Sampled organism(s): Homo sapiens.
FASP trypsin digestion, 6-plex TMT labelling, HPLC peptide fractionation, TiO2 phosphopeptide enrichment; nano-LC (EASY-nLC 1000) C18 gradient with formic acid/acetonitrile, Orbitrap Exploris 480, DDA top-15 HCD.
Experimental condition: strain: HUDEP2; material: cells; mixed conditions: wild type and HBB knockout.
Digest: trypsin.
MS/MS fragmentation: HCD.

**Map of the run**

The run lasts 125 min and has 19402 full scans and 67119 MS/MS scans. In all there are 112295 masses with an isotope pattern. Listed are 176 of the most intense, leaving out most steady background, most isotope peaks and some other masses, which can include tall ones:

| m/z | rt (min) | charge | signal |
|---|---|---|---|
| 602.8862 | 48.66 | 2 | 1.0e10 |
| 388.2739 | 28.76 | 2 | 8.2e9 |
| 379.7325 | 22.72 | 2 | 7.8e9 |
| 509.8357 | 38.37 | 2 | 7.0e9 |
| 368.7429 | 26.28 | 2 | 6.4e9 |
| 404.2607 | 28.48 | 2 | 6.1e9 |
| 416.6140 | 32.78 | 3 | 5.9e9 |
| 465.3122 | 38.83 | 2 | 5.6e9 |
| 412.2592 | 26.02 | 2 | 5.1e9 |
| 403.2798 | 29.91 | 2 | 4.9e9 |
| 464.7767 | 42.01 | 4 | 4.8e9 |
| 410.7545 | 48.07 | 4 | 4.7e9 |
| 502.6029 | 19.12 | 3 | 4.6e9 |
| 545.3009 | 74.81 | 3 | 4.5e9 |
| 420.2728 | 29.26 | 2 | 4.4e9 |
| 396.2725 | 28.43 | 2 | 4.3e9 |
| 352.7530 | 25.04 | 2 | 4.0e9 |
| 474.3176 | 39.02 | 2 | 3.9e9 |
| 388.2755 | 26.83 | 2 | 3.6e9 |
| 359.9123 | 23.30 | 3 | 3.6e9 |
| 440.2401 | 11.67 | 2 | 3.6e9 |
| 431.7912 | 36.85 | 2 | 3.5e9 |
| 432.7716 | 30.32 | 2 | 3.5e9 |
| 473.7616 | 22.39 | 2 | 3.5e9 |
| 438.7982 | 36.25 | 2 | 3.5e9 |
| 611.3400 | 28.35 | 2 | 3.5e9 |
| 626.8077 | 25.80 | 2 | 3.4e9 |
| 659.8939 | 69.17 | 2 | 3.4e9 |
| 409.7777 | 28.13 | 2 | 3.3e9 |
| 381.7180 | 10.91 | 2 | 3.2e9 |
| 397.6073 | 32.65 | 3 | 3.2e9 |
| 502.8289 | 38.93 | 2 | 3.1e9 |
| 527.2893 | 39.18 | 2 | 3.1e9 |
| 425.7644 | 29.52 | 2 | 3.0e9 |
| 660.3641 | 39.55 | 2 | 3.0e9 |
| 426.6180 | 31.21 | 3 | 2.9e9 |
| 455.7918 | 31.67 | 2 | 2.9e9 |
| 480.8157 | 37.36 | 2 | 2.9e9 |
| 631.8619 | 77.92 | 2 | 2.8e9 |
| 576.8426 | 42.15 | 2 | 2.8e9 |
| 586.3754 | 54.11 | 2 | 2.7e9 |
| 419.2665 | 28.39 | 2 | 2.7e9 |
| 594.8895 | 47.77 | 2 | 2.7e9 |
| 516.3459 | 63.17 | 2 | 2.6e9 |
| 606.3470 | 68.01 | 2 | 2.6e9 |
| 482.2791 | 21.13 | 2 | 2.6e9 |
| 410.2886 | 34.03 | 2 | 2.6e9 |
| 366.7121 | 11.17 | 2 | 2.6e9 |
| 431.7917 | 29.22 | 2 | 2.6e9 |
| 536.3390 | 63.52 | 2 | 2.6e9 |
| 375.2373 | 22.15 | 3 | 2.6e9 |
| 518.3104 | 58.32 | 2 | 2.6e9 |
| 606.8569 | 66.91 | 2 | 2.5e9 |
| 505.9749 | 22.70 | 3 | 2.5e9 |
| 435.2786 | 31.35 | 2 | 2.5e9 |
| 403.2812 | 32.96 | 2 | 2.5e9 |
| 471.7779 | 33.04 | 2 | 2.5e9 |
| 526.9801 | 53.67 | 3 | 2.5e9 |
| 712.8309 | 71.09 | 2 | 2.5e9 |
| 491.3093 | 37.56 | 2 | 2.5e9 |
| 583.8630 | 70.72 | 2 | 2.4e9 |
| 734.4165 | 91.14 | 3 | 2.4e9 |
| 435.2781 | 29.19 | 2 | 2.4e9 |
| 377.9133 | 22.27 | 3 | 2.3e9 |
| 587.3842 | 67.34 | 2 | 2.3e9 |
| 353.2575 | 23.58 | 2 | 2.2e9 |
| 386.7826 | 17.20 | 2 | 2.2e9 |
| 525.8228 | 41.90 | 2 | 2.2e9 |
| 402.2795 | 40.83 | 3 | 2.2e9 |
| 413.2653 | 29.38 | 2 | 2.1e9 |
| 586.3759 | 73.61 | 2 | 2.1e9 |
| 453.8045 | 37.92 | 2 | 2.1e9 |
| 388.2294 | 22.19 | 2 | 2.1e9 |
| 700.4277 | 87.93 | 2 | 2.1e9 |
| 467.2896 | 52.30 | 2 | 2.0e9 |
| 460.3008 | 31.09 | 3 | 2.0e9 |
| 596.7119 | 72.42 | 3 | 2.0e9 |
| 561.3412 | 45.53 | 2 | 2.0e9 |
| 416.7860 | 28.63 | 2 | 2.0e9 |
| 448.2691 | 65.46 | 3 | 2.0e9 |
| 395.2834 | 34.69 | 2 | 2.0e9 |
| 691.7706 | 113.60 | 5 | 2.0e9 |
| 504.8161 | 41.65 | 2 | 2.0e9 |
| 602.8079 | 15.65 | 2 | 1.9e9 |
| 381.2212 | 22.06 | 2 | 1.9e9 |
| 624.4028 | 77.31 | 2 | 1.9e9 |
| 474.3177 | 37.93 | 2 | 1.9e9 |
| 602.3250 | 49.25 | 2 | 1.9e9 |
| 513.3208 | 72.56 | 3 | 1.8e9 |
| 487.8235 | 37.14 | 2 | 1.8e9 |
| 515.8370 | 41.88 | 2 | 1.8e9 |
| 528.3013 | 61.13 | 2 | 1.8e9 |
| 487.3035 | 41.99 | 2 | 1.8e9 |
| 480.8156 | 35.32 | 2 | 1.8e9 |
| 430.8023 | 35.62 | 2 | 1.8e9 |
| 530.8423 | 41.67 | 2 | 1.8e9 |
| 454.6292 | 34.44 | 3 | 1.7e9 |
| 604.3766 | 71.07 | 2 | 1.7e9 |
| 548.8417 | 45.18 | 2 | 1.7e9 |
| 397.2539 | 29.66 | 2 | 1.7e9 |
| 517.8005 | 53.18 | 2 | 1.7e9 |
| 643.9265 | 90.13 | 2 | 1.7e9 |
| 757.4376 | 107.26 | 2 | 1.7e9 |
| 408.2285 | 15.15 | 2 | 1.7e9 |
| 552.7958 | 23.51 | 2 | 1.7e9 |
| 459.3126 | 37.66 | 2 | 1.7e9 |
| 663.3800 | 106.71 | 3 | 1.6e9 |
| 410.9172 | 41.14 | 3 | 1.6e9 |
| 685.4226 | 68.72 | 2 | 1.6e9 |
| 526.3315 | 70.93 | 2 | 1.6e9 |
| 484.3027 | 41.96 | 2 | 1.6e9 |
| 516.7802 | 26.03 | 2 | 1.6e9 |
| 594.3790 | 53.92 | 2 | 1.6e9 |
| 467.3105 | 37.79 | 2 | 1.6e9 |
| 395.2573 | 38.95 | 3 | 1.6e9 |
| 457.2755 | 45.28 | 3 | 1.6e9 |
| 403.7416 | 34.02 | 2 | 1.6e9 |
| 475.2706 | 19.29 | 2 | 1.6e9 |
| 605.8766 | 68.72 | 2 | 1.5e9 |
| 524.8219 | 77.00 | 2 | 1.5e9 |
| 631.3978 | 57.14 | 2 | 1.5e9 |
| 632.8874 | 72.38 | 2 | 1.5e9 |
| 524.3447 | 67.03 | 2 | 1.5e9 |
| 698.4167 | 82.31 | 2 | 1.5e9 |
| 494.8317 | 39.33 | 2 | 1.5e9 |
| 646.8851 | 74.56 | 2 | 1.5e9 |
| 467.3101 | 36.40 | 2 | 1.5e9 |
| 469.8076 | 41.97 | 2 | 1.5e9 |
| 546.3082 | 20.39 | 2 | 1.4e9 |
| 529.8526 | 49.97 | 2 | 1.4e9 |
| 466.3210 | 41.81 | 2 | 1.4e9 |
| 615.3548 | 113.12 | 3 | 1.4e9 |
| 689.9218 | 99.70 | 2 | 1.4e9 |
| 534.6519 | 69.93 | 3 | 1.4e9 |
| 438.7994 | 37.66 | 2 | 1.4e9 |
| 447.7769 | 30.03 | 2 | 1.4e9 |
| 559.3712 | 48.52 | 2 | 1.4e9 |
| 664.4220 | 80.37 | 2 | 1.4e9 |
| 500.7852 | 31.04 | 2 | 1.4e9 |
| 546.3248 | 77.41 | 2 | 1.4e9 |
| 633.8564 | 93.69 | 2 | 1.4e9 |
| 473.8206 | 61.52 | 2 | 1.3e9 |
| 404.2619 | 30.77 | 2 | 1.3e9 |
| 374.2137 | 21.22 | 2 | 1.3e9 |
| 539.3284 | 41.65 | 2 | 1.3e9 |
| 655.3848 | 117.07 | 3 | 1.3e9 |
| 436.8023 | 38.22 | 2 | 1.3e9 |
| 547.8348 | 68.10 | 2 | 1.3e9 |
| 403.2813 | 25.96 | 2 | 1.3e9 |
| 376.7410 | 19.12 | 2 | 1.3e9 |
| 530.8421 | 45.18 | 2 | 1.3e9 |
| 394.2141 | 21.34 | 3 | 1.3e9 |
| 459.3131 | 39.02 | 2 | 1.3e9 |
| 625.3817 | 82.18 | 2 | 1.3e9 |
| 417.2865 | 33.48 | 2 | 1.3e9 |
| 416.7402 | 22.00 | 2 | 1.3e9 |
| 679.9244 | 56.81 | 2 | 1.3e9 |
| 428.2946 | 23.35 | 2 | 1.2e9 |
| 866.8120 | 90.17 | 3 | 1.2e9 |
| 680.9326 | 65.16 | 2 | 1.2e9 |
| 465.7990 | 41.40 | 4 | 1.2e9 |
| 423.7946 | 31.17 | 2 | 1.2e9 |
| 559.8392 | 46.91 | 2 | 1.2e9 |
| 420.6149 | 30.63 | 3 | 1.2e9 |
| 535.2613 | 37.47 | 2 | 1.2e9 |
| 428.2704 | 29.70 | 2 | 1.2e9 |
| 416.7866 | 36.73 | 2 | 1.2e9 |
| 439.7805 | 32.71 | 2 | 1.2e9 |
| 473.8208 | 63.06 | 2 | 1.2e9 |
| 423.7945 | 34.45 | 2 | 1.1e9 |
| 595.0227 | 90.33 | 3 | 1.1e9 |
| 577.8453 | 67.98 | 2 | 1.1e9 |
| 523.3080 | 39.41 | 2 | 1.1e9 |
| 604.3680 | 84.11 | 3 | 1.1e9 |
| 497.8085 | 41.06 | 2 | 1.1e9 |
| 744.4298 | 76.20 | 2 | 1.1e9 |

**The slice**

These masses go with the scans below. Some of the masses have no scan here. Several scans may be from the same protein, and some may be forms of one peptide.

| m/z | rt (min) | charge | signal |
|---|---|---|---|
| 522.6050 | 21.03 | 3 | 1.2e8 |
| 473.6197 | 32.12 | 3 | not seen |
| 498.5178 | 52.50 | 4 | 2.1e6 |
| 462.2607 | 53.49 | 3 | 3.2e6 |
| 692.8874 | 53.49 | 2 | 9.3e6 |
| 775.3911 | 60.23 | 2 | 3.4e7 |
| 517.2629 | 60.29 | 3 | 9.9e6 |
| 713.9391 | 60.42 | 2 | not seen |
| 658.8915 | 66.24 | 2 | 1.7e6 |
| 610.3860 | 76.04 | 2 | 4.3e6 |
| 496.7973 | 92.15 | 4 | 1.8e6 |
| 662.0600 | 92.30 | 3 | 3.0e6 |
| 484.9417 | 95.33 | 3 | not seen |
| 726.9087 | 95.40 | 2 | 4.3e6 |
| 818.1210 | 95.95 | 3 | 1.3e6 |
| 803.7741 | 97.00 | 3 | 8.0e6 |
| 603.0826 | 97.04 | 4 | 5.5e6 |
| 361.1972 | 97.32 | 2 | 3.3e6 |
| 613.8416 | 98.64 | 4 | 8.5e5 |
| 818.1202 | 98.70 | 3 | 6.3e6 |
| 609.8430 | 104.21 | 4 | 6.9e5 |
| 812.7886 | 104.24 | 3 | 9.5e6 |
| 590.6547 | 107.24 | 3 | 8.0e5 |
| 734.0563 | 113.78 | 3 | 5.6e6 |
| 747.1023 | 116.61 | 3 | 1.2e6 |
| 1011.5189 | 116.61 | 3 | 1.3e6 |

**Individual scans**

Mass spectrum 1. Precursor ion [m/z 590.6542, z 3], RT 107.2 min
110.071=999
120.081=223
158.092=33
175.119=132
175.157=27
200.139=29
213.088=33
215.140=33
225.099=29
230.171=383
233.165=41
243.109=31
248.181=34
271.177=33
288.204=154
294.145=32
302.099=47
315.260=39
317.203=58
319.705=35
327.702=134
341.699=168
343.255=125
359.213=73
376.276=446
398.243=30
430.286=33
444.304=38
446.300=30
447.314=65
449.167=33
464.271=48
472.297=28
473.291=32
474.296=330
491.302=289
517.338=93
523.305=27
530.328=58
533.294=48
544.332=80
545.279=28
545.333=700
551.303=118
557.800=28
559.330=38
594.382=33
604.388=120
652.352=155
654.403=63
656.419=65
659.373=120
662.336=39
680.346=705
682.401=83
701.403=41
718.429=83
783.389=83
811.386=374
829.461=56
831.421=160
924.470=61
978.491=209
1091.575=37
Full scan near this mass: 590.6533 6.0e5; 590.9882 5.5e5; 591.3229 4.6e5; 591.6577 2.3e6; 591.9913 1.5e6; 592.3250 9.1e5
Top candidate: [+229.1629]-SFSEMLQNLDK[+229.1629]
P(correct): 0.99
Labelled peaks: F immonium 120.081, cleaved tag 230.171, b1 317.203, y1 376.276, b2 464.271, y2-H2O 473.291, y2 491.302, a3 523.305, b3-H2O 533.294, b3 551.303, y3 604.388, a4 652.352, b4-H2O 662.336, b4 680.346, y4-NH3 701.403, y4 718.429, a5 783.389, b5 811.386, y5-NH3 829.461, b6 924.470

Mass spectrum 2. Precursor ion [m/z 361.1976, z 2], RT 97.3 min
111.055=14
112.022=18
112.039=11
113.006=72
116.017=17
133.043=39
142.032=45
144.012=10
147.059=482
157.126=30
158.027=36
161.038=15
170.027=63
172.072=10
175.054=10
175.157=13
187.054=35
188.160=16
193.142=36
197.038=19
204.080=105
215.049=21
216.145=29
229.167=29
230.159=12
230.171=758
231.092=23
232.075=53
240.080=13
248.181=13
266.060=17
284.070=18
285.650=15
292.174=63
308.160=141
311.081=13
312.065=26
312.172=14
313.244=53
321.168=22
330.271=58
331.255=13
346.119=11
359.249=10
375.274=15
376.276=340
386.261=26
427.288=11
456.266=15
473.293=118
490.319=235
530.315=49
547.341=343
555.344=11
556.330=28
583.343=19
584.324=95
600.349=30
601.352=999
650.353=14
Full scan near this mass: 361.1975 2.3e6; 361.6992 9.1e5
Top candidate: unassigned

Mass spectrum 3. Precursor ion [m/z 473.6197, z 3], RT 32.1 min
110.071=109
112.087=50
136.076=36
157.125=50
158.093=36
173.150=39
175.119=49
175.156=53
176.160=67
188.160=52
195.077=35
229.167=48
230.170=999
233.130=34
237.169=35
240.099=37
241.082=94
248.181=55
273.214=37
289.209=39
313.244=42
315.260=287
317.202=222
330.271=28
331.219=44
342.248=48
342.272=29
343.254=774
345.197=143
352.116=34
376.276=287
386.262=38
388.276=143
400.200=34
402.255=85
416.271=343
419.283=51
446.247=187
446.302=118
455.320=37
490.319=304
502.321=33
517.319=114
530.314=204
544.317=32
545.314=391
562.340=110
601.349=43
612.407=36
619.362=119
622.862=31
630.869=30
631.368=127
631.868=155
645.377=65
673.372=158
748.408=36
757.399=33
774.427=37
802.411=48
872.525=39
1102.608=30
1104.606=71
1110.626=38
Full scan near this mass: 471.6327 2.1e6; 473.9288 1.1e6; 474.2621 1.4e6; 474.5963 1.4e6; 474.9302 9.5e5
Top candidate: [+229.1629]-TAQPYRPK[+229.1629]
P(correct): 0.90
Labelled peaks: R-NH3 immonium 112.087, Y immonium 136.076, cleaved tag 230.170, y2(2+) 237.169, b1 331.219, y1 376.276, b2 402.255, y2-H2O 455.320, a3 502.321, b3 530.314, y3-NH3 612.407, y5-NH3 872.525

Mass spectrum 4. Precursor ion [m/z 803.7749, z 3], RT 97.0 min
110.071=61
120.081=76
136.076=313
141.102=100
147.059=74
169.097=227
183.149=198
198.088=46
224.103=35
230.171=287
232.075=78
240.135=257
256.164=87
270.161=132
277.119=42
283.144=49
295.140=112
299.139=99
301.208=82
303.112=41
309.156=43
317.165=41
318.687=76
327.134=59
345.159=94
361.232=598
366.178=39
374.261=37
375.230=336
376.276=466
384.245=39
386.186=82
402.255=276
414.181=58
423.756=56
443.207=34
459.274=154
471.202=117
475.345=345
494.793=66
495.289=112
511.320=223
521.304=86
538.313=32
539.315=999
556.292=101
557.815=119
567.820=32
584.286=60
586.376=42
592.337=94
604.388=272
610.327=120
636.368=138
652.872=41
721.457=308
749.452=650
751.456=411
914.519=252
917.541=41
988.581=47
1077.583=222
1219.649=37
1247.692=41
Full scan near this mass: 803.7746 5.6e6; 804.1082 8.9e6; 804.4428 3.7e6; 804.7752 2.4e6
Top candidate: [+229.1629]-ATHPIPAAC[+71.0371]GIYYFEVK[+229.1629]
P(correct): 0.90
Labelled peaks: H immonium 110.071, F immonium 120.081, Y immonium 136.076, internal PA-CO 141.102, internal PA 169.097, cleaved tag 230.171, internal C[+71.0371]G 232.075, internal PAA 240.135, b3(2+) 270.161, internal FE 277.119, internal YY-CO 299.139, b1 301.208, internal AC[+71.0371]G 303.112, b4(2+) 318.687, internal YY 327.134, internal C[+71.0371]GI 345.159, a2 374.261, b5(2+) 375.230, y1 376.276, b2-H2O 384.245, b2 402.255, internal PAAC[+71.0371] 414.181, b6(2+) 423.756, b7(2+) 459.274, internal PAAC[+71.0371]G 471.202, y2 475.345, b8(2+) 494.793, a3 511.320, b3-H2O 521.304, b3 539.315, internal PAAC[+71.0371]GI 584.286, y3-H2O 586.376, y3 604.388, b10(2+) 610.327, b4 636.368, a5 721.457, b5 749.452, y4 751.456, y5 914.519, b7 917.541, b8 988.581, y6 1077.583, b10 1219.649, y8 1247.692

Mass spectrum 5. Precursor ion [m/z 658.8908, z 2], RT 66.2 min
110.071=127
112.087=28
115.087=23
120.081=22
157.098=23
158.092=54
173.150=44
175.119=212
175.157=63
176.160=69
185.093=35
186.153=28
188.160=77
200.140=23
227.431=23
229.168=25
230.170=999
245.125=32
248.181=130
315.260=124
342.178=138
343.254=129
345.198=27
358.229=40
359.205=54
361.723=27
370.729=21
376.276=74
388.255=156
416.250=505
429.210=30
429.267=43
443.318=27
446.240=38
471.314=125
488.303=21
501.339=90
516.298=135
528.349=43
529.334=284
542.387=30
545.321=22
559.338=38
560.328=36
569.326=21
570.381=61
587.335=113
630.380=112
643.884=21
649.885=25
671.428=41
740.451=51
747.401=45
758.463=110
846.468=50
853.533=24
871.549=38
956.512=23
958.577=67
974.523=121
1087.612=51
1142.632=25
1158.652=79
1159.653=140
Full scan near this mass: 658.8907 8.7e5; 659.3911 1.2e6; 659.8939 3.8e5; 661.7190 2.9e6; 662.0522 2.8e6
Top candidate: [+229.1629]-IQVTSLSPSR
P(correct): 0.99
Labelled peaks: R-NH3 immonium 112.087, y1-NH3 158.092, y1 175.119, cleaved tag 230.170, y2-NH3 245.125, a1 315.260, y3-NH3 342.178, b1 343.254, y3 359.205, y4-NH3 429.210, a2 443.318, y4 446.240, b2 471.314, a3 542.387, b3 570.381, prec-H2O(2+) 649.885, b4 671.428, b5-H2O 740.451, y7 747.401, b5 758.463, y8 846.468, b6-H2O 853.533, b6 871.549, y9-H2O 956.512, b7 958.577, y9 974.523

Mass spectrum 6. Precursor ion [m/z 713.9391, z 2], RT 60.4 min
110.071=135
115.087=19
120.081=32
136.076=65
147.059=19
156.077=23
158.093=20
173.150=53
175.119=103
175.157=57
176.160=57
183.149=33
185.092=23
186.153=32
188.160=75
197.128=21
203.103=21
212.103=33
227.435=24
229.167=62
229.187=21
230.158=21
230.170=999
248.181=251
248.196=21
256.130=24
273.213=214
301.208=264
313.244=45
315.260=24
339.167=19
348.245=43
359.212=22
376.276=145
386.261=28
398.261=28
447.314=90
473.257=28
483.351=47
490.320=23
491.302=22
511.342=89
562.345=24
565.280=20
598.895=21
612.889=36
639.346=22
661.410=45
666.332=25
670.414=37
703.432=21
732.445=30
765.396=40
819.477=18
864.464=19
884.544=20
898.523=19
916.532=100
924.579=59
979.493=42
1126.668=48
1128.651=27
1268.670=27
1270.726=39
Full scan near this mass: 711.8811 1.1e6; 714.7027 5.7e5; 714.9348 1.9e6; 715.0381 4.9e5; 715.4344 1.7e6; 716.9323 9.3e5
Top candidate: [+229.1629]-APLPSATK[+229.1629]PS
P(correct): 0.99
Labelled peaks: y2-H2O 185.092, y2 203.103, cleaved tag 230.170, internal PSA 256.130, a1 273.213, b1 301.208, b2 398.261, a3 483.351, b3 511.342, b8(2+) 612.889, y4 661.410, y5 732.445, y6 819.477, y7-H2O 898.523, y7 916.532, y9 1126.668

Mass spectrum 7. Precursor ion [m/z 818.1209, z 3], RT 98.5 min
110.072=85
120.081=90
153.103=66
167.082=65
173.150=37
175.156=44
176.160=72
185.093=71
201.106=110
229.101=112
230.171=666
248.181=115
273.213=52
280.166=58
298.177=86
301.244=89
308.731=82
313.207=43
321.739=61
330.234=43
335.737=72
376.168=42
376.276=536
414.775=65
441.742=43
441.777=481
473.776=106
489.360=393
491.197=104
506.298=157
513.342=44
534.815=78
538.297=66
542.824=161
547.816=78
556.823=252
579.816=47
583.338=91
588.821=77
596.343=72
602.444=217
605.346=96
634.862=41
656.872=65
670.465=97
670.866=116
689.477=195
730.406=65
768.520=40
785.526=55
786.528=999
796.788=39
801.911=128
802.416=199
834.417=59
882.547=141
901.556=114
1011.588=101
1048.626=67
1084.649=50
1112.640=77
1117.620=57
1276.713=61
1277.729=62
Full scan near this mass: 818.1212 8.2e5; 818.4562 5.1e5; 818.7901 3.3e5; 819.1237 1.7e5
Top candidate: [+229.1629]-M[+15.9949]K[+229.1629]PDETPMFDPSLLK[+229.1629]
P(correct): 0.99
Labelled peaks: F immonium 120.081, cleaved tag 230.171, internal PSL-H2O 280.166, internal PSL 298.177, internal PMF 376.168, y1 376.276, b4(2+) 473.776, y2 489.360, internal PMFD 491.197, b5(2+) 538.297, b6-H2O(2+) 579.816, b6(2+) 588.821, y3 602.444, b2-CH4SO 670.465, y4 689.477, y5-H2O 768.520, y5 786.528, prec-CH4SO(3+) 796.788, y12-H2O(2+) 802.416, b4-CH4SO 882.547, y6 901.556, b5-CH4SO 1011.588, y7 1048.626, b6-CH4SO 1112.640, y9 1276.713

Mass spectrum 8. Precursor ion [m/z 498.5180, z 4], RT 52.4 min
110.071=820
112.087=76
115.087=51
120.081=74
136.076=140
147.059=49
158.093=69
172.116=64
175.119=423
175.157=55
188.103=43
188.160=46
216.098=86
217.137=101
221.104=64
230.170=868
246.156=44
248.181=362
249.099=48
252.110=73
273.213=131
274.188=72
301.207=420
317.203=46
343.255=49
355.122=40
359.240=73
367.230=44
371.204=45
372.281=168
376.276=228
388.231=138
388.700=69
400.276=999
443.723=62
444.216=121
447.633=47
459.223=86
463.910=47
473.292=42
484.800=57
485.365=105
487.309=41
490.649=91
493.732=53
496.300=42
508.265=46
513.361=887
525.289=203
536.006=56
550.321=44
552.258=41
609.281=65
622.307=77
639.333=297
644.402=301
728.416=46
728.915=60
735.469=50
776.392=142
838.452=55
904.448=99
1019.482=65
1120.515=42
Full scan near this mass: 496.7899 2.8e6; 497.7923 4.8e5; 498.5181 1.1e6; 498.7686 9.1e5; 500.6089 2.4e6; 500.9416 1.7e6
Top candidate: [+229.1629]-AVIMLNTDQHNHNVR
P(correct): 0.99
Labelled peaks: H immonium 110.071, R-NH3 immonium 112.087, y1-NH3 158.093, y1 175.119, internal NT-CO 188.103, internal NT 216.098, cleaved tag 230.170, internal HN 252.110, a1 273.213, y2 274.188, b1 301.207, y3-NH3 371.204, a2 372.281, y3 388.231, y6(2+) 388.700, b2 400.276, y7-NH3(2+) 444.216, a3 485.365, y4-NH3 508.265, b3 513.361, y4 525.289, y9-NH3(2+) 552.258, y10-NH3(2+) 609.281, y5-NH3 622.307, y5 639.333, b4 644.402, y6 776.392, y7 904.448, y8 1019.482, y9 1120.515

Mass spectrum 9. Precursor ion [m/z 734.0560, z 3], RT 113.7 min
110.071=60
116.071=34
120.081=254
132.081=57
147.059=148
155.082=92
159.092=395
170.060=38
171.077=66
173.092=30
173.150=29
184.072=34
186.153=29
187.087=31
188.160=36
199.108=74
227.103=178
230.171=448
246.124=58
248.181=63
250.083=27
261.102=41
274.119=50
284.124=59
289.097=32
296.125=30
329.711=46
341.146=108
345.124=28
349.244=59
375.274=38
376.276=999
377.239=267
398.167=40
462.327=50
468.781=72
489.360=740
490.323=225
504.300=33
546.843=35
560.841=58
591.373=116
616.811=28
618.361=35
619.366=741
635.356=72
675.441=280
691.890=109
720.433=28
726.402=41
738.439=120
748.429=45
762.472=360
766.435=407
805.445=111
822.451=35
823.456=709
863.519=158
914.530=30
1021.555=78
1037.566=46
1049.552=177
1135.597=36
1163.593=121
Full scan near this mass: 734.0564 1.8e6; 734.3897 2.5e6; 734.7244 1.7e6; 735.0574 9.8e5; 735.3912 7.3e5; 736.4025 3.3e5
Top candidate: [+229.1629]-FLEFGPENC[+71.0371]TSWIK[+229.1629]
P(correct): 0.90
Labelled peaks: F immonium 120.081, internal GP 155.082, W immonium 159.092, internal PE-CO 199.108, internal PE 227.103, cleaved tag 230.171, internal SW-CO 246.124, internal NC[+71.0371]-CO 261.102, internal SW 274.119, internal GPE 284.124, internal NC[+71.0371] 289.097, y3-NH3(2+) 329.711, internal PEN 341.146, a1 349.244, y1 376.276, b1 377.239, internal GPEN 398.167, a2 462.327, y2 489.360, b2 490.323, a3 591.373, b3 619.366, y3 675.441, a4 738.439, b4-H2O 748.429, y4 762.472, b4 766.435, b5-H2O 805.445, b5 823.456, y5 863.519, a7 1021.555, y6 1037.566, b7 1049.552, a8 1135.597, b8 1163.593

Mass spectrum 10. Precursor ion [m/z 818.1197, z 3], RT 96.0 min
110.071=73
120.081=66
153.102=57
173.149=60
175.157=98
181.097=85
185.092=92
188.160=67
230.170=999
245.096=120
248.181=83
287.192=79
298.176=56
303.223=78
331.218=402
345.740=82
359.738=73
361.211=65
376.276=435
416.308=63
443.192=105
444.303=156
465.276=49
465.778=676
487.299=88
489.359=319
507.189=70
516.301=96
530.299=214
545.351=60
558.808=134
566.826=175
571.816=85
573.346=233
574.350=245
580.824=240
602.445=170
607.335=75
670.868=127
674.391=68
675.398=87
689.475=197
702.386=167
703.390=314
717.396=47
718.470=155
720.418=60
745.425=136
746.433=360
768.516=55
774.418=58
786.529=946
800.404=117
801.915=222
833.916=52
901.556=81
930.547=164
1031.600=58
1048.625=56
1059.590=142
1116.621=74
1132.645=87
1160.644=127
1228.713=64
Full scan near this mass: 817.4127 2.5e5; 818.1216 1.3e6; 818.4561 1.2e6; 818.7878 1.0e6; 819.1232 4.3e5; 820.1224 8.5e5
The same precursor as scan 7, but 3 min earlier. A modification may sit on another residue here, which would move the fragments between the two sites. The peaks in common include scan 7's y1, y2, y3, y4, y5, y6 and y7.
Top candidate: [+229.1629]-MK[+229.1629]PDETPM[+15.9949]FDPSLLK[+229.1629]
P(correct): 0.99
Labelled peaks: F immonium 120.081, internal PS 185.092, cleaved tag 230.170, internal PM[+15.9949] 245.096, internal PSL 298.176, b2(2+) 359.738, b1 361.211, y1 376.276, b4(2+) 465.778, y2 489.359, internal PM[+15.9949]FD 507.189, y7-NH3(2+) 516.301, b5(2+) 530.299, b6-H2O(2+) 571.816, b6(2+) 580.824, y3 602.445, y4 689.475, b2 718.470, y5-H2O 768.516, y5 786.529, b10(2+) 833.916, y6 901.556, b4 930.547, y7-NH3 1031.600, y7 1048.625, b5 1059.590, a6 1132.645, b6 1160.644, y9-CH4SO 1228.713

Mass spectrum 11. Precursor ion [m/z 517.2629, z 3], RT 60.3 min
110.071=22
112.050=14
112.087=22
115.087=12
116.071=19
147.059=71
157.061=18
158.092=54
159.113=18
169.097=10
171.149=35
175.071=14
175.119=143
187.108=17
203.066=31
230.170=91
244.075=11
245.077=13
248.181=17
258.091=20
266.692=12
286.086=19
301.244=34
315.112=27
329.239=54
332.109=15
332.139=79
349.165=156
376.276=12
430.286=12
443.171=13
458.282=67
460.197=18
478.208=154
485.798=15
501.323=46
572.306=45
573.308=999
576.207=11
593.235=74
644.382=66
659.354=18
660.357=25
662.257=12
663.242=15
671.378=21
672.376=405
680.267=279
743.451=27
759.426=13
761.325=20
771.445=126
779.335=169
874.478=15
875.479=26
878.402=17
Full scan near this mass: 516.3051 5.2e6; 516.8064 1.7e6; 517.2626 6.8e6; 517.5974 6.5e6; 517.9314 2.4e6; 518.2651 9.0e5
Top candidate: [+229.1629]-VEDVVVSDEC[+71.0371]R
P(correct): 0.90
Labelled peaks: R-NH3 immonium 112.087, y1-NH3 158.092, internal VS-CO 159.113, internal VS-H2O 169.097, internal SD-CO 175.071, y1 175.119, internal VS 187.108, internal SD 203.066, cleaved tag 230.170, internal ED 245.077, a1 301.244, b1 329.239, internal SDE 332.109, y2-NH3 332.139, y2 349.165, a2 430.286, b2 458.282, y3-H2O 460.197, y3 478.208, b3 573.308, y4-NH3 576.207, y4 593.235, a4 644.382, y5-H2O 662.257, y5-NH3 663.242, b4 672.376, y5 680.267, a5 743.451, y6-H2O 761.325, b5 771.445, y6 779.335, y7 878.402

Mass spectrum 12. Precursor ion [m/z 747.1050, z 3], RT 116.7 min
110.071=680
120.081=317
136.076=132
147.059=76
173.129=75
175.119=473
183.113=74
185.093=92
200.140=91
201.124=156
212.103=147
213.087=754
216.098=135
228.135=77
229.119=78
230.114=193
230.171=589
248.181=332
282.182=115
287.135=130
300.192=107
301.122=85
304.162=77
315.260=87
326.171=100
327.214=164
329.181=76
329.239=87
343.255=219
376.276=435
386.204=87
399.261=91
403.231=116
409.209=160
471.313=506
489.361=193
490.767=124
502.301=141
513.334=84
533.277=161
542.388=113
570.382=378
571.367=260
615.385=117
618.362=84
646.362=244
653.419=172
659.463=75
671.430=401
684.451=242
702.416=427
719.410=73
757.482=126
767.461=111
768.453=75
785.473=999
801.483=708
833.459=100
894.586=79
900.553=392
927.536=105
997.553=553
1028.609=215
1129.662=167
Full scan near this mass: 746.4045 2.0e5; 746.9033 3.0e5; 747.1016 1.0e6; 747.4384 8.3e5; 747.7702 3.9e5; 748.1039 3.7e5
Top candidate: [+229.1629]-LQVTNPDLTQVVSLVVER
P(correct): 0.99
Labelled peaks: internal VT-CO 173.129, y1 175.119, internal VT-H2O 183.113, internal PD-CO 185.093, internal QV-CO 200.140, internal VT 201.124, internal NP 212.103, internal PD 213.087, internal TN 216.098, internal QV 228.135, internal DL 229.119, internal TQ 230.114, cleaved tag 230.171, internal VSL-H2O 282.182, y2-NH3 287.135, internal VSL 300.192, y2 304.162, a1 315.260, internal PDL 326.171, internal QVT 329.181, b1 343.255, y3-NH3 386.204, internal VVSL 399.261, y3 403.231, b2 471.313, y4 502.301, a3 542.388, b3 570.382, y5 615.385, b4-H2O 653.419, b4 671.430, y6 702.416, a5 757.482, b5-H2O 767.461, b5-NH3 768.453, b5 785.473, y7 801.483, y8 900.553, b7 997.553, y9 1028.609, y10 1129.662

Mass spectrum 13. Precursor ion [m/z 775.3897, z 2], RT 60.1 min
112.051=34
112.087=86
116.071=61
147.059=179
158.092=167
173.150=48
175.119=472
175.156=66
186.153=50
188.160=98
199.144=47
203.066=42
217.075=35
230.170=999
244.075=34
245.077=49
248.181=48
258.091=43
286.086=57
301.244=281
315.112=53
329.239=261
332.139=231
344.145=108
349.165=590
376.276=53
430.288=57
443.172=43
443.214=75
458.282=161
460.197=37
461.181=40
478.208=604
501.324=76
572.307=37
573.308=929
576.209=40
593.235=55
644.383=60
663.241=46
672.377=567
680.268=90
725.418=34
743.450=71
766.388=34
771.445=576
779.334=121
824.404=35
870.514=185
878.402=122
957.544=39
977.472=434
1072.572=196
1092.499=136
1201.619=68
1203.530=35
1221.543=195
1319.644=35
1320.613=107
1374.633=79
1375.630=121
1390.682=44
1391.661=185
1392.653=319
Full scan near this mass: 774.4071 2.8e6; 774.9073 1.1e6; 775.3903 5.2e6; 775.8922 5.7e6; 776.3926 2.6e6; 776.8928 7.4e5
Same neutral mass as scan 11, at another charge and at about the same time. Recurring here: scan 11's b5, y1, y2, y3, y4, y5, y6 and y7.
Top candidate: [+229.1629]-VEDVVVSDEC[+71.0371]R
P(correct): 0.90
Labelled peaks: R-NH3 immonium 112.087, y1-NH3 158.092, y1 175.119, internal VV 199.144, internal SD 203.066, cleaved tag 230.170, internal ED 245.077, a1 301.244, b1 329.239, y2-NH3 332.139, internal EDV 344.145, y2 349.165, a2 430.288, internal EDVV 443.214, b2 458.282, y3-H2O 460.197, y3-NH3 461.181, y3 478.208, b3 573.308, y4-NH3 576.209, y4 593.235, a4 644.383, y5-NH3 663.241, b4 672.377, y5 680.268, a5 743.450, prec-H2O(2+) 766.388, b5 771.445, y6 779.334, b6 870.514, y7 878.402, b7 957.544, y8 977.472, b8 1072.572, y9 1092.499, b9 1201.619, y10-H2O 1203.530, y10 1221.543

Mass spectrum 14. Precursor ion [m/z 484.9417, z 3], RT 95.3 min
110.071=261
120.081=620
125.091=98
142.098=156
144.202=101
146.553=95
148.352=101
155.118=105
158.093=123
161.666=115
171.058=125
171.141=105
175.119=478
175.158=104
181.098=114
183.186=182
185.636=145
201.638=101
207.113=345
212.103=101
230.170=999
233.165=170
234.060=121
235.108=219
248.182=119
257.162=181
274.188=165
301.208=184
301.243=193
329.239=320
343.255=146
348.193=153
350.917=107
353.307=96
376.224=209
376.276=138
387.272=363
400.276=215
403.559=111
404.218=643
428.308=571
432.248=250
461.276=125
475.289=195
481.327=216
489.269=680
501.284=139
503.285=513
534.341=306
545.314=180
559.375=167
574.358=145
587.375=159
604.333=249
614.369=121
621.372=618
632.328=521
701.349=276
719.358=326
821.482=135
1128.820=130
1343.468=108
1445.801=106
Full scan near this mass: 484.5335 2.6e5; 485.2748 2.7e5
Top candidate: [+229.1629]-C[+71.0371]VESLSFIVR
P(correct): 0.90
Labelled peaks: F immonium 120.081, y1-NH3 158.093, y1 175.119, internal SF-CO 207.113, cleaved tag 230.170, internal SF 235.108, y2-NH3 257.162, y2 274.188, internal LSF 348.193, a1 376.224, y3 387.272, b1 404.218, internal LSFI 461.276, a2 475.289, b2 503.285, y4 534.341, a3 604.333, y5 621.372, b3 632.328, b4-H2O 701.349, b4 719.358, y7 821.482

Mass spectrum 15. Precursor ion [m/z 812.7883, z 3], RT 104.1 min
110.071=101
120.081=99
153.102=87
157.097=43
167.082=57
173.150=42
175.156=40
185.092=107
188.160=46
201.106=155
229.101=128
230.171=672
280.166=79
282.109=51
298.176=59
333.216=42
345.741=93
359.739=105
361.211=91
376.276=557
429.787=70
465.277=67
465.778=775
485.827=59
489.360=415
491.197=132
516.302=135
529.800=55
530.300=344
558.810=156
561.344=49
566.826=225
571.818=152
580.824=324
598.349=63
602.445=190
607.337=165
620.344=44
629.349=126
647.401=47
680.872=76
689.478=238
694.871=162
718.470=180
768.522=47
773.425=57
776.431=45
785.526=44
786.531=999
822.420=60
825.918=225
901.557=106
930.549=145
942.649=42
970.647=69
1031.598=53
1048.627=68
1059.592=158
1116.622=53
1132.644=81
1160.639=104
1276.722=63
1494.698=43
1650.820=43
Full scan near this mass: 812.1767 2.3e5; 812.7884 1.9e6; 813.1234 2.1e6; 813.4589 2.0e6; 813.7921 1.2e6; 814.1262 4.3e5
Relative to scan 10, this peptide measures about 15.99 Da lighter. The peaks in common include that scan's b6(2+), y1, y2, y3, y4, y5, y6 and y7. Moved by the same mass, divided by the ion's charge: scan 10's b10(2+) to 825.918.
Top candidate: [+229.1629]-MK[+229.1629]PDETPMFDPSLLK[+229.1629]
P(correct): 0.99
Labelled peaks: F immonium 120.081, internal PS-CO 157.097, internal PS-H2O 167.082, internal PS 185.092, internal PM-CO 201.106, internal PM 229.101, cleaved tag 230.171, internal PSL-H2O 280.166, internal PSL 298.176, a1 333.216, b2(2+) 359.739, b1 361.211, y1 376.276, b4(2+) 465.778, y2 489.360, internal PMFD 491.197, y7-NH3(2+) 516.302, b5(2+) 530.300, b6-H2O(2+) 571.818, b6(2+) 580.824, y3 602.445, b7-H2O(2+) 620.344, b7(2+) 629.349, y10-NH3(2+) 680.872, y4 689.478, b8(2+) 694.871, b2 718.470, y5-H2O 768.522, y5 786.531, b10(2+) 825.918, y6 901.557, b4 930.549, y7-NH3 1031.598, y7 1048.627, b5 1059.592, a6 1132.644, b6 1160.639, y9 1276.722, b10 1650.820

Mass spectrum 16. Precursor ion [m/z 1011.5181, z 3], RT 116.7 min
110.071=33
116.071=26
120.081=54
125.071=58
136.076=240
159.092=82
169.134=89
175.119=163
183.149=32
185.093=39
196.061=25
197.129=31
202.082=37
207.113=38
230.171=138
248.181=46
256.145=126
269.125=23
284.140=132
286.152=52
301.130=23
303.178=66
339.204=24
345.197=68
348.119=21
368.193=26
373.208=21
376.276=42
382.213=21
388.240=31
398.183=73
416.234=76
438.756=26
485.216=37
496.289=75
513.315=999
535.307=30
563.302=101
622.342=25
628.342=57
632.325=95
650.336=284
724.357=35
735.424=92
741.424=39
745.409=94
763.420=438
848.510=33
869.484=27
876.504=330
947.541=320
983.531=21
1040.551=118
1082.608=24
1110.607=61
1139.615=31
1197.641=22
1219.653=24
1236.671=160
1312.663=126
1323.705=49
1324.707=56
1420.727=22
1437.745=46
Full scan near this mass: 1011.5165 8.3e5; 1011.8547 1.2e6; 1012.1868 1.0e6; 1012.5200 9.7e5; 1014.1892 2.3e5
Top candidate: [+229.1629]-DAFSLLAYSDPWNSPVGNQLDPIQR
P(correct): 0.99
Labelled peaks: F immonium 120.081, Y immonium 136.076, W immonium 159.092, internal PV-CO 169.134, y1 175.119, internal SP 185.093, internal PV 197.129, internal NS 202.082, cleaved tag 230.171, internal PW-CO 256.145, internal PW 284.140, y2-NH3 286.152, internal WN 301.130, y2 303.178, internal PIQ 339.204, b1 345.197, internal PVGN 368.193, a2 388.240, internal PWN 398.183, b2 416.234, internal PWNS 485.216, y4-NH3 496.289, y4 513.315, a3 535.307, b3 563.302, a4 622.342, y5 628.342, b4-H2O 632.325, b4 650.336, a5 735.424, y6 741.424, b5-H2O 745.409, b5 763.420, a6 848.510, y7 869.484, b6 876.504, b7 947.541, y8 983.531, y9 1040.551, a8 1082.608, b8 1110.607, y10 1139.615, b9 1197.641, y11-NH3 1219.653, y11 1236.671, b10 1312.663, y12 1323.705, y12 13C 1324.707, y13-NH3 1420.727, y13 1437.745

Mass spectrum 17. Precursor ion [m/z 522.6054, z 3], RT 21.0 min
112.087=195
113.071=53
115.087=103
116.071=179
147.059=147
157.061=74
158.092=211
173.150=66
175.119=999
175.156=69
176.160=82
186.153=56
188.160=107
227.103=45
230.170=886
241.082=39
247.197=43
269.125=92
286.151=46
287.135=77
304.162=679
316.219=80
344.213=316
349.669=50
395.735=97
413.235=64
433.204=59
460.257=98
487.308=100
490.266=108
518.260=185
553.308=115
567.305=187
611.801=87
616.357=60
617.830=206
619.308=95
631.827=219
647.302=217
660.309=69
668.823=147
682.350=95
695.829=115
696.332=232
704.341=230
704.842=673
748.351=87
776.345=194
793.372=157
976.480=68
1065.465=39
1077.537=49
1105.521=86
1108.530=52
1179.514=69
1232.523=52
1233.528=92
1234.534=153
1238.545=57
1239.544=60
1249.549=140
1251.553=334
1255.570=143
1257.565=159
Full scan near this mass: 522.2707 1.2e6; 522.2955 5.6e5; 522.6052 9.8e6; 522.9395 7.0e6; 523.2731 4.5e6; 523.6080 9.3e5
Top candidate: [+229.1629]-NC[+71.0371]EEK[+229.1629]EER
P(correct): 0.90
Labelled peaks: R-NH3 immonium 112.087, y1-NH3 158.092, y1 175.119, cleaved tag 230.170, y2-H2O 286.151, y2-NH3 287.135, y2 304.162, a1 316.219, b1 344.213, y4(2+) 395.735, y3 433.204, y5(2+) 460.257, a2 490.266, b2 518.260, b5(2+) 567.305, y7(2+) 611.801, a3 619.308, b6(2+) 631.827, b3 647.302, a4 748.351, b4 776.345

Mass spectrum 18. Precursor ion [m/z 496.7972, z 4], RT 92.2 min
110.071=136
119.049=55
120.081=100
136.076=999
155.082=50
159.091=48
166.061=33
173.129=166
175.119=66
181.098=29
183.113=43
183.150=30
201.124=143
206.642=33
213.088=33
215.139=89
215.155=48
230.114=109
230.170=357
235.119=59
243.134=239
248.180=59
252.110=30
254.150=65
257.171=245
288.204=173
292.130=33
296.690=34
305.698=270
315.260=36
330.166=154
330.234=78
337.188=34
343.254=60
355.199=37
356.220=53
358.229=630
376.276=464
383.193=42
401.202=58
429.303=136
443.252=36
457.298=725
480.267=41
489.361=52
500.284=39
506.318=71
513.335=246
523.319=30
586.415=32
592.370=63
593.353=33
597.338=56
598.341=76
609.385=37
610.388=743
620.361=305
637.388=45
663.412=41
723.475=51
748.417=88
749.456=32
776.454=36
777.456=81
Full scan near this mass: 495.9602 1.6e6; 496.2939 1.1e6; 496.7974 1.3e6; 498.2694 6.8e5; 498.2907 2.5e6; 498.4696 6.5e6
Top candidate: [+229.1629]-QVYQASLELIPHK[+229.1629]
P(correct): 0.99
Labelled peaks: H immonium 110.071, Y immonium 136.076, internal SL-CO 173.129, internal SL-H2O 183.113, internal SL 201.124, internal LE-CO 215.139, cleaved tag 230.170, internal PH 235.119, internal LE 243.134, y2(2+) 257.171, internal YQ 292.130, y3(2+) 305.698, internal SLE 330.166, a1 330.234, internal LEL 356.220, b1 358.229, y1 376.276, internal ASLE 401.202, a2 429.303, internal SLEL 443.252, b2 457.298, y2 513.335, a3 592.370, y3 610.388, b3 620.361, y4 723.475, b4 748.417

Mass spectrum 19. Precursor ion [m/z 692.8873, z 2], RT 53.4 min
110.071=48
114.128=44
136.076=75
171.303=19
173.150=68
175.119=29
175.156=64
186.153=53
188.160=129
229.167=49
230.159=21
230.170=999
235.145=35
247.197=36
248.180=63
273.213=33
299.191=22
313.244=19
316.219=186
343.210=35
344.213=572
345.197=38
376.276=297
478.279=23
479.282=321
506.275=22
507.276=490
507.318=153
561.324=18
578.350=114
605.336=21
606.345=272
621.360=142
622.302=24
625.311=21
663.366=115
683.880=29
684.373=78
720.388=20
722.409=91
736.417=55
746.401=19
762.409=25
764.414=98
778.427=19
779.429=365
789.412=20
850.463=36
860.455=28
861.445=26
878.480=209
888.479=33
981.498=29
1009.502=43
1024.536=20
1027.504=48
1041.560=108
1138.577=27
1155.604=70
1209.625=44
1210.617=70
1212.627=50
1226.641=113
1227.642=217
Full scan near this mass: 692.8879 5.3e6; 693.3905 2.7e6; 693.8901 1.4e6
Top candidate: [+229.1629]-NYVGTNMK[+229.1629]
P(correct): 0.99
Labelled peaks: Y immonium 136.076, cleaved tag 230.170, a1 316.219, b1 344.213, y1 376.276, a2 479.282, b2 507.276, y2 507.318, a3 578.350, b3 606.345, y3 621.360, b4 663.366, prec-H2O(2+) 683.880, prec-NH3(2+) 684.373, y4 722.409, a5 736.417, b5-H2O 746.401, y5-NH3 762.409, b5 764.414, y5 779.429, b6-H2O 860.455, a7 981.498, b7 1009.502, y7-NH3 1024.536, y7 1041.560

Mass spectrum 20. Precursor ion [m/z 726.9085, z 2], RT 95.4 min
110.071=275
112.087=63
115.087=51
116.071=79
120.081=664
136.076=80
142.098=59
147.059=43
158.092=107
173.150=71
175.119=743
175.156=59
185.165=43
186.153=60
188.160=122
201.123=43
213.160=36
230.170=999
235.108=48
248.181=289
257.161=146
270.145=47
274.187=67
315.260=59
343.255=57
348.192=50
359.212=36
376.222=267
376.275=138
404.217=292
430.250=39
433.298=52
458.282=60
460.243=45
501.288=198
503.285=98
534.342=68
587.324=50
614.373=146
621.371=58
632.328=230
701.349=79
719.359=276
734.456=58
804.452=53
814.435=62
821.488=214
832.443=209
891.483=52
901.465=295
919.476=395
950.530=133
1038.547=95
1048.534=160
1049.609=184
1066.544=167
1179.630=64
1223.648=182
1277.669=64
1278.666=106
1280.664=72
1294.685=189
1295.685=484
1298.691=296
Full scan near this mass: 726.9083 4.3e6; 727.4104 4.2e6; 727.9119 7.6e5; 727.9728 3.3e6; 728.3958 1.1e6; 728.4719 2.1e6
Same neutral mass as scan 14, at another charge and at about the same time. The peaks in common include scan 14's b2, b3, b4, y1, y2, y4, y5 and y7.
Top candidate: [+229.1629]-C[+71.0371]VESLSFIVR
P(correct): 0.90
Labelled peaks: R-NH3 immonium 112.087, F immonium 120.081, y1-NH3 158.092, y1 175.119, internal IV-CO 185.165, internal SL 201.123, internal IV 213.160, cleaved tag 230.170, internal SF 235.108, y2-NH3 257.161, y2 274.187, internal LSF 348.192, a1 376.222, b1 404.217, b2 503.285, y4 534.342, y5 621.371, b3 632.328, b4-H2O 701.349, b4 719.359, y6 734.456, a5 804.452, b5-H2O 814.435, y7 821.488, b5 832.443, a6 891.483, b6-H2O 901.465, b6 919.476, y8 950.530, a7 1038.547, b7-H2O 1048.534, y9 1049.609, b7 1066.544, b8 1179.630

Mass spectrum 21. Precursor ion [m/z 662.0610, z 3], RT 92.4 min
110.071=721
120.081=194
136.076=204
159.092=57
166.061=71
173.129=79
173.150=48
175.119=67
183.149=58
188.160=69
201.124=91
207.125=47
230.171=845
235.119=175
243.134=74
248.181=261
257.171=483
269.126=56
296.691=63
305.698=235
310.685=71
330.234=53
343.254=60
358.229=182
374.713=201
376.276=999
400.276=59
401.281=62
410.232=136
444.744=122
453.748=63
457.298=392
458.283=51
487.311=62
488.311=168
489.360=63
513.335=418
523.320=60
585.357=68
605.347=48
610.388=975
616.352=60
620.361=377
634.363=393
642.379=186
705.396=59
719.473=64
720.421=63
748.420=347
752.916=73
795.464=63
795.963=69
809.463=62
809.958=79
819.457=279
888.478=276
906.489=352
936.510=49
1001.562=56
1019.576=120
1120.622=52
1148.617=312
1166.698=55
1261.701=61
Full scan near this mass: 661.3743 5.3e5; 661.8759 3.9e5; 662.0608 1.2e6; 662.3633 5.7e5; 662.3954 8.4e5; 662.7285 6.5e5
The same neutral mass as scan 18, at another charge and at about the same time. Recurring here: that scan's b2, b3, b4, y1, y2, y2(2+), y3 and y3(2+).
Top candidate: [+229.1629]-QVYQASLELIPHK[+229.1629]
P(correct): 0.99
Labelled peaks: H immonium 110.071, Y immonium 136.076, internal SL-CO 173.129, internal SL 201.124, internal PH-CO 207.125, cleaved tag 230.171, internal PH 235.119, internal LE 243.134, y2(2+) 257.171, y3(2+) 305.698, a1 330.234, b1 358.229, y1 376.276, b2 457.298, y2 513.335, y3 610.388, b3 620.361, a4 720.421, b4 748.420, b5 819.457, b6-H2O 888.478, b6 906.489, b7-H2O 1001.562, b7 1019.576, a8 1120.622, b8 1148.617, b9 1261.701

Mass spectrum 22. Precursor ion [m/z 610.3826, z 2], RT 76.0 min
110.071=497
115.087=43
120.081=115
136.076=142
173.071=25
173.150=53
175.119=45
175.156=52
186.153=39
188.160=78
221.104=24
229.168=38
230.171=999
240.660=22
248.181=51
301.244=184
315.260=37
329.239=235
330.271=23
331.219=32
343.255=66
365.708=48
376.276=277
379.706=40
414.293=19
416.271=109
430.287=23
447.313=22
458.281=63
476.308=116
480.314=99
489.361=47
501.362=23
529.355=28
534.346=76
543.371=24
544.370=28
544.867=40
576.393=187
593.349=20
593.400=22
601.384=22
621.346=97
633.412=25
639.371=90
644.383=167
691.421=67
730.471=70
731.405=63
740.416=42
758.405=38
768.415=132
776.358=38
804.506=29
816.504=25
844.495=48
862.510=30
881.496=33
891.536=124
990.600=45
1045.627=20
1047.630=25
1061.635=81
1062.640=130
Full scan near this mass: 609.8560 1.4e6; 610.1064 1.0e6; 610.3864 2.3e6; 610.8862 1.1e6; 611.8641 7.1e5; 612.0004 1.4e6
Top candidate: [+229.1629]-VSIDSLK[+229.1629]
P(correct): 0.90
Labelled peaks: cleaved tag 230.171, a1 301.244, b1 329.239, y1 376.276, b2 416.271, y2 489.361, a3 501.362, b3 529.355, y3 576.393, prec-H2O(2+) 601.384, b4 644.383, y4 691.421, y5 804.506, a6 816.504, b6 844.495, y6 891.536
Likely co-fragmented peptide: [+229.1629]-VFYELQHSDK[+229.1629]PVGTK[+229.1629] (4+), giving b2 476.308, y3 534.346, y4 633.412, b3 639.371, y5 730.471, b4 768.415, b5 881.496

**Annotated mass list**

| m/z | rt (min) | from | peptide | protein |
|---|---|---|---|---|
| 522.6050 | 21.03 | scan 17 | [+229.1629]-NC[+71.0371]EEK[+229.1629]EER | CRNKL1 |
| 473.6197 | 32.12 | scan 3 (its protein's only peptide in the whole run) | [+229.1629]-TAQPYRPK[+229.1629] | TRPM7 (rests on one peptide) |
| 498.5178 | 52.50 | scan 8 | [+229.1629]-AVIMLNTDQHNHNVR | GBF1 |
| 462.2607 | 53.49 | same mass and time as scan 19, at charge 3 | [+229.1629]-NYVGTNMK[+229.1629] | GBF1 |
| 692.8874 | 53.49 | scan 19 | [+229.1629]-NYVGTNMK[+229.1629] | GBF1 |
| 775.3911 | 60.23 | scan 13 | [+229.1629]-VEDVVVSDEC[+71.0371]R | GNPNAT1 |
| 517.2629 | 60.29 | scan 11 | [+229.1629]-VEDVVVSDEC[+71.0371]R | GNPNAT1 |
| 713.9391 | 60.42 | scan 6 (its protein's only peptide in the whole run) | [+229.1629]-APLPSATK[+229.1629]PS | FAM221A (rests on one peptide) |
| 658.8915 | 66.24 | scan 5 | [+229.1629]-IQVTSLSPSR | CNTLN |
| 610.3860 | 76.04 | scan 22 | [+229.1629]-VSIDSLK[+229.1629] | CNTLN |
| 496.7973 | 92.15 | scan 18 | [+229.1629]-QVYQASLELIPHK[+229.1629] | CRNKL1 |
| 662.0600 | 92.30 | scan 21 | [+229.1629]-QVYQASLELIPHK[+229.1629] | CRNKL1 |
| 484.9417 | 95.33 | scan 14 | [+229.1629]-C[+71.0371]VESLSFIVR | GBF1 |
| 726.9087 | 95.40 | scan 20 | [+229.1629]-C[+71.0371]VESLSFIVR | GBF1 |
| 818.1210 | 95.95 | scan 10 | [+229.1629]-MK[+229.1629]PDETPM[+15.9949]FDPSLLK[+229.1629] | GNPNAT1 |
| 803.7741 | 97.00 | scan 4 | [+229.1629]-ATHPIPAAC[+71.0371]GIYYFEVK[+229.1629] | RANBP9 (or a close relative) |
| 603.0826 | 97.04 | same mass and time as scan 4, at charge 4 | [+229.1629]-ATHPIPAAC[+71.0371]GIYYFEVK[+229.1629] | RANBP9 (or a close relative) |
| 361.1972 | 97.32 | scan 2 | no label | - |
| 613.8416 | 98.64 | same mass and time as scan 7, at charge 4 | [+229.1629]-M[+15.9949]K[+229.1629]PDETPMFDPSLLK[+229.1629] | GNPNAT1 |
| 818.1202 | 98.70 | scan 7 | [+229.1629]-M[+15.9949]K[+229.1629]PDETPMFDPSLLK[+229.1629] | GNPNAT1 |
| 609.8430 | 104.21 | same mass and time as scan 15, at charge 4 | [+229.1629]-MK[+229.1629]PDETPMFDPSLLK[+229.1629] | GNPNAT1 |
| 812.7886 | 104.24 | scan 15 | [+229.1629]-MK[+229.1629]PDETPMFDPSLLK[+229.1629] | GNPNAT1 |
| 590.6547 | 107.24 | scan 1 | [+229.1629]-SFSEMLQNLDK[+229.1629] | CNTLN |
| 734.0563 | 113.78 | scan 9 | [+229.1629]-FLEFGPENC[+71.0371]TSWIK[+229.1629] | CRNKL1 |
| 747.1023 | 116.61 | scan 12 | [+229.1629]-LQVTNPDLTQVVSLVVER | CNTLN |
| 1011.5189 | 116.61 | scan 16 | [+229.1629]-DAFSLLAYSDPWNSPVGNQLDPIQR | RANBP9 |

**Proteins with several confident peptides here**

- Scans 1, 5, 12 and 22: 4 peptides of Centlein (CNTLN, Q9NXG0). These scans cover residues 133-150, 1079-1088, 1166-1176 and 1190-1196 of its 1405 residues.
- Scans 4 and 16: 2 peptides of Ran-binding protein 9 (RANBP9, Q96S59). These scans cover residues 204-220 and 650-674 of its 729 residues. 1 of the peptides could also come from a close relative.
- Scans 7, 10, 11, 13 and 15: 2 peptides of Glucosamine 6-phosphate N-acetyltransferase (GNPNAT1, Q96EK6). These scans cover residues 1-15 and 119-129 of its 184 residues.
- Scans 8, 14, 19 and 20: 3 peptides of Golgi-specific brefeldin A-resistance guanine nucleotide exchange factor 1 (GBF1, Q92538). These scans cover residues 205-212, 830-844 and 1393-1402 of its 1860 residues.
- Scans 9, 17, 18 and 21: 3 peptides of Crooked neck-like protein 1 (CRNKL1, Q9BZJ0). These scans cover residues 556-568, 632-645 and 744-751 of its 848 residues.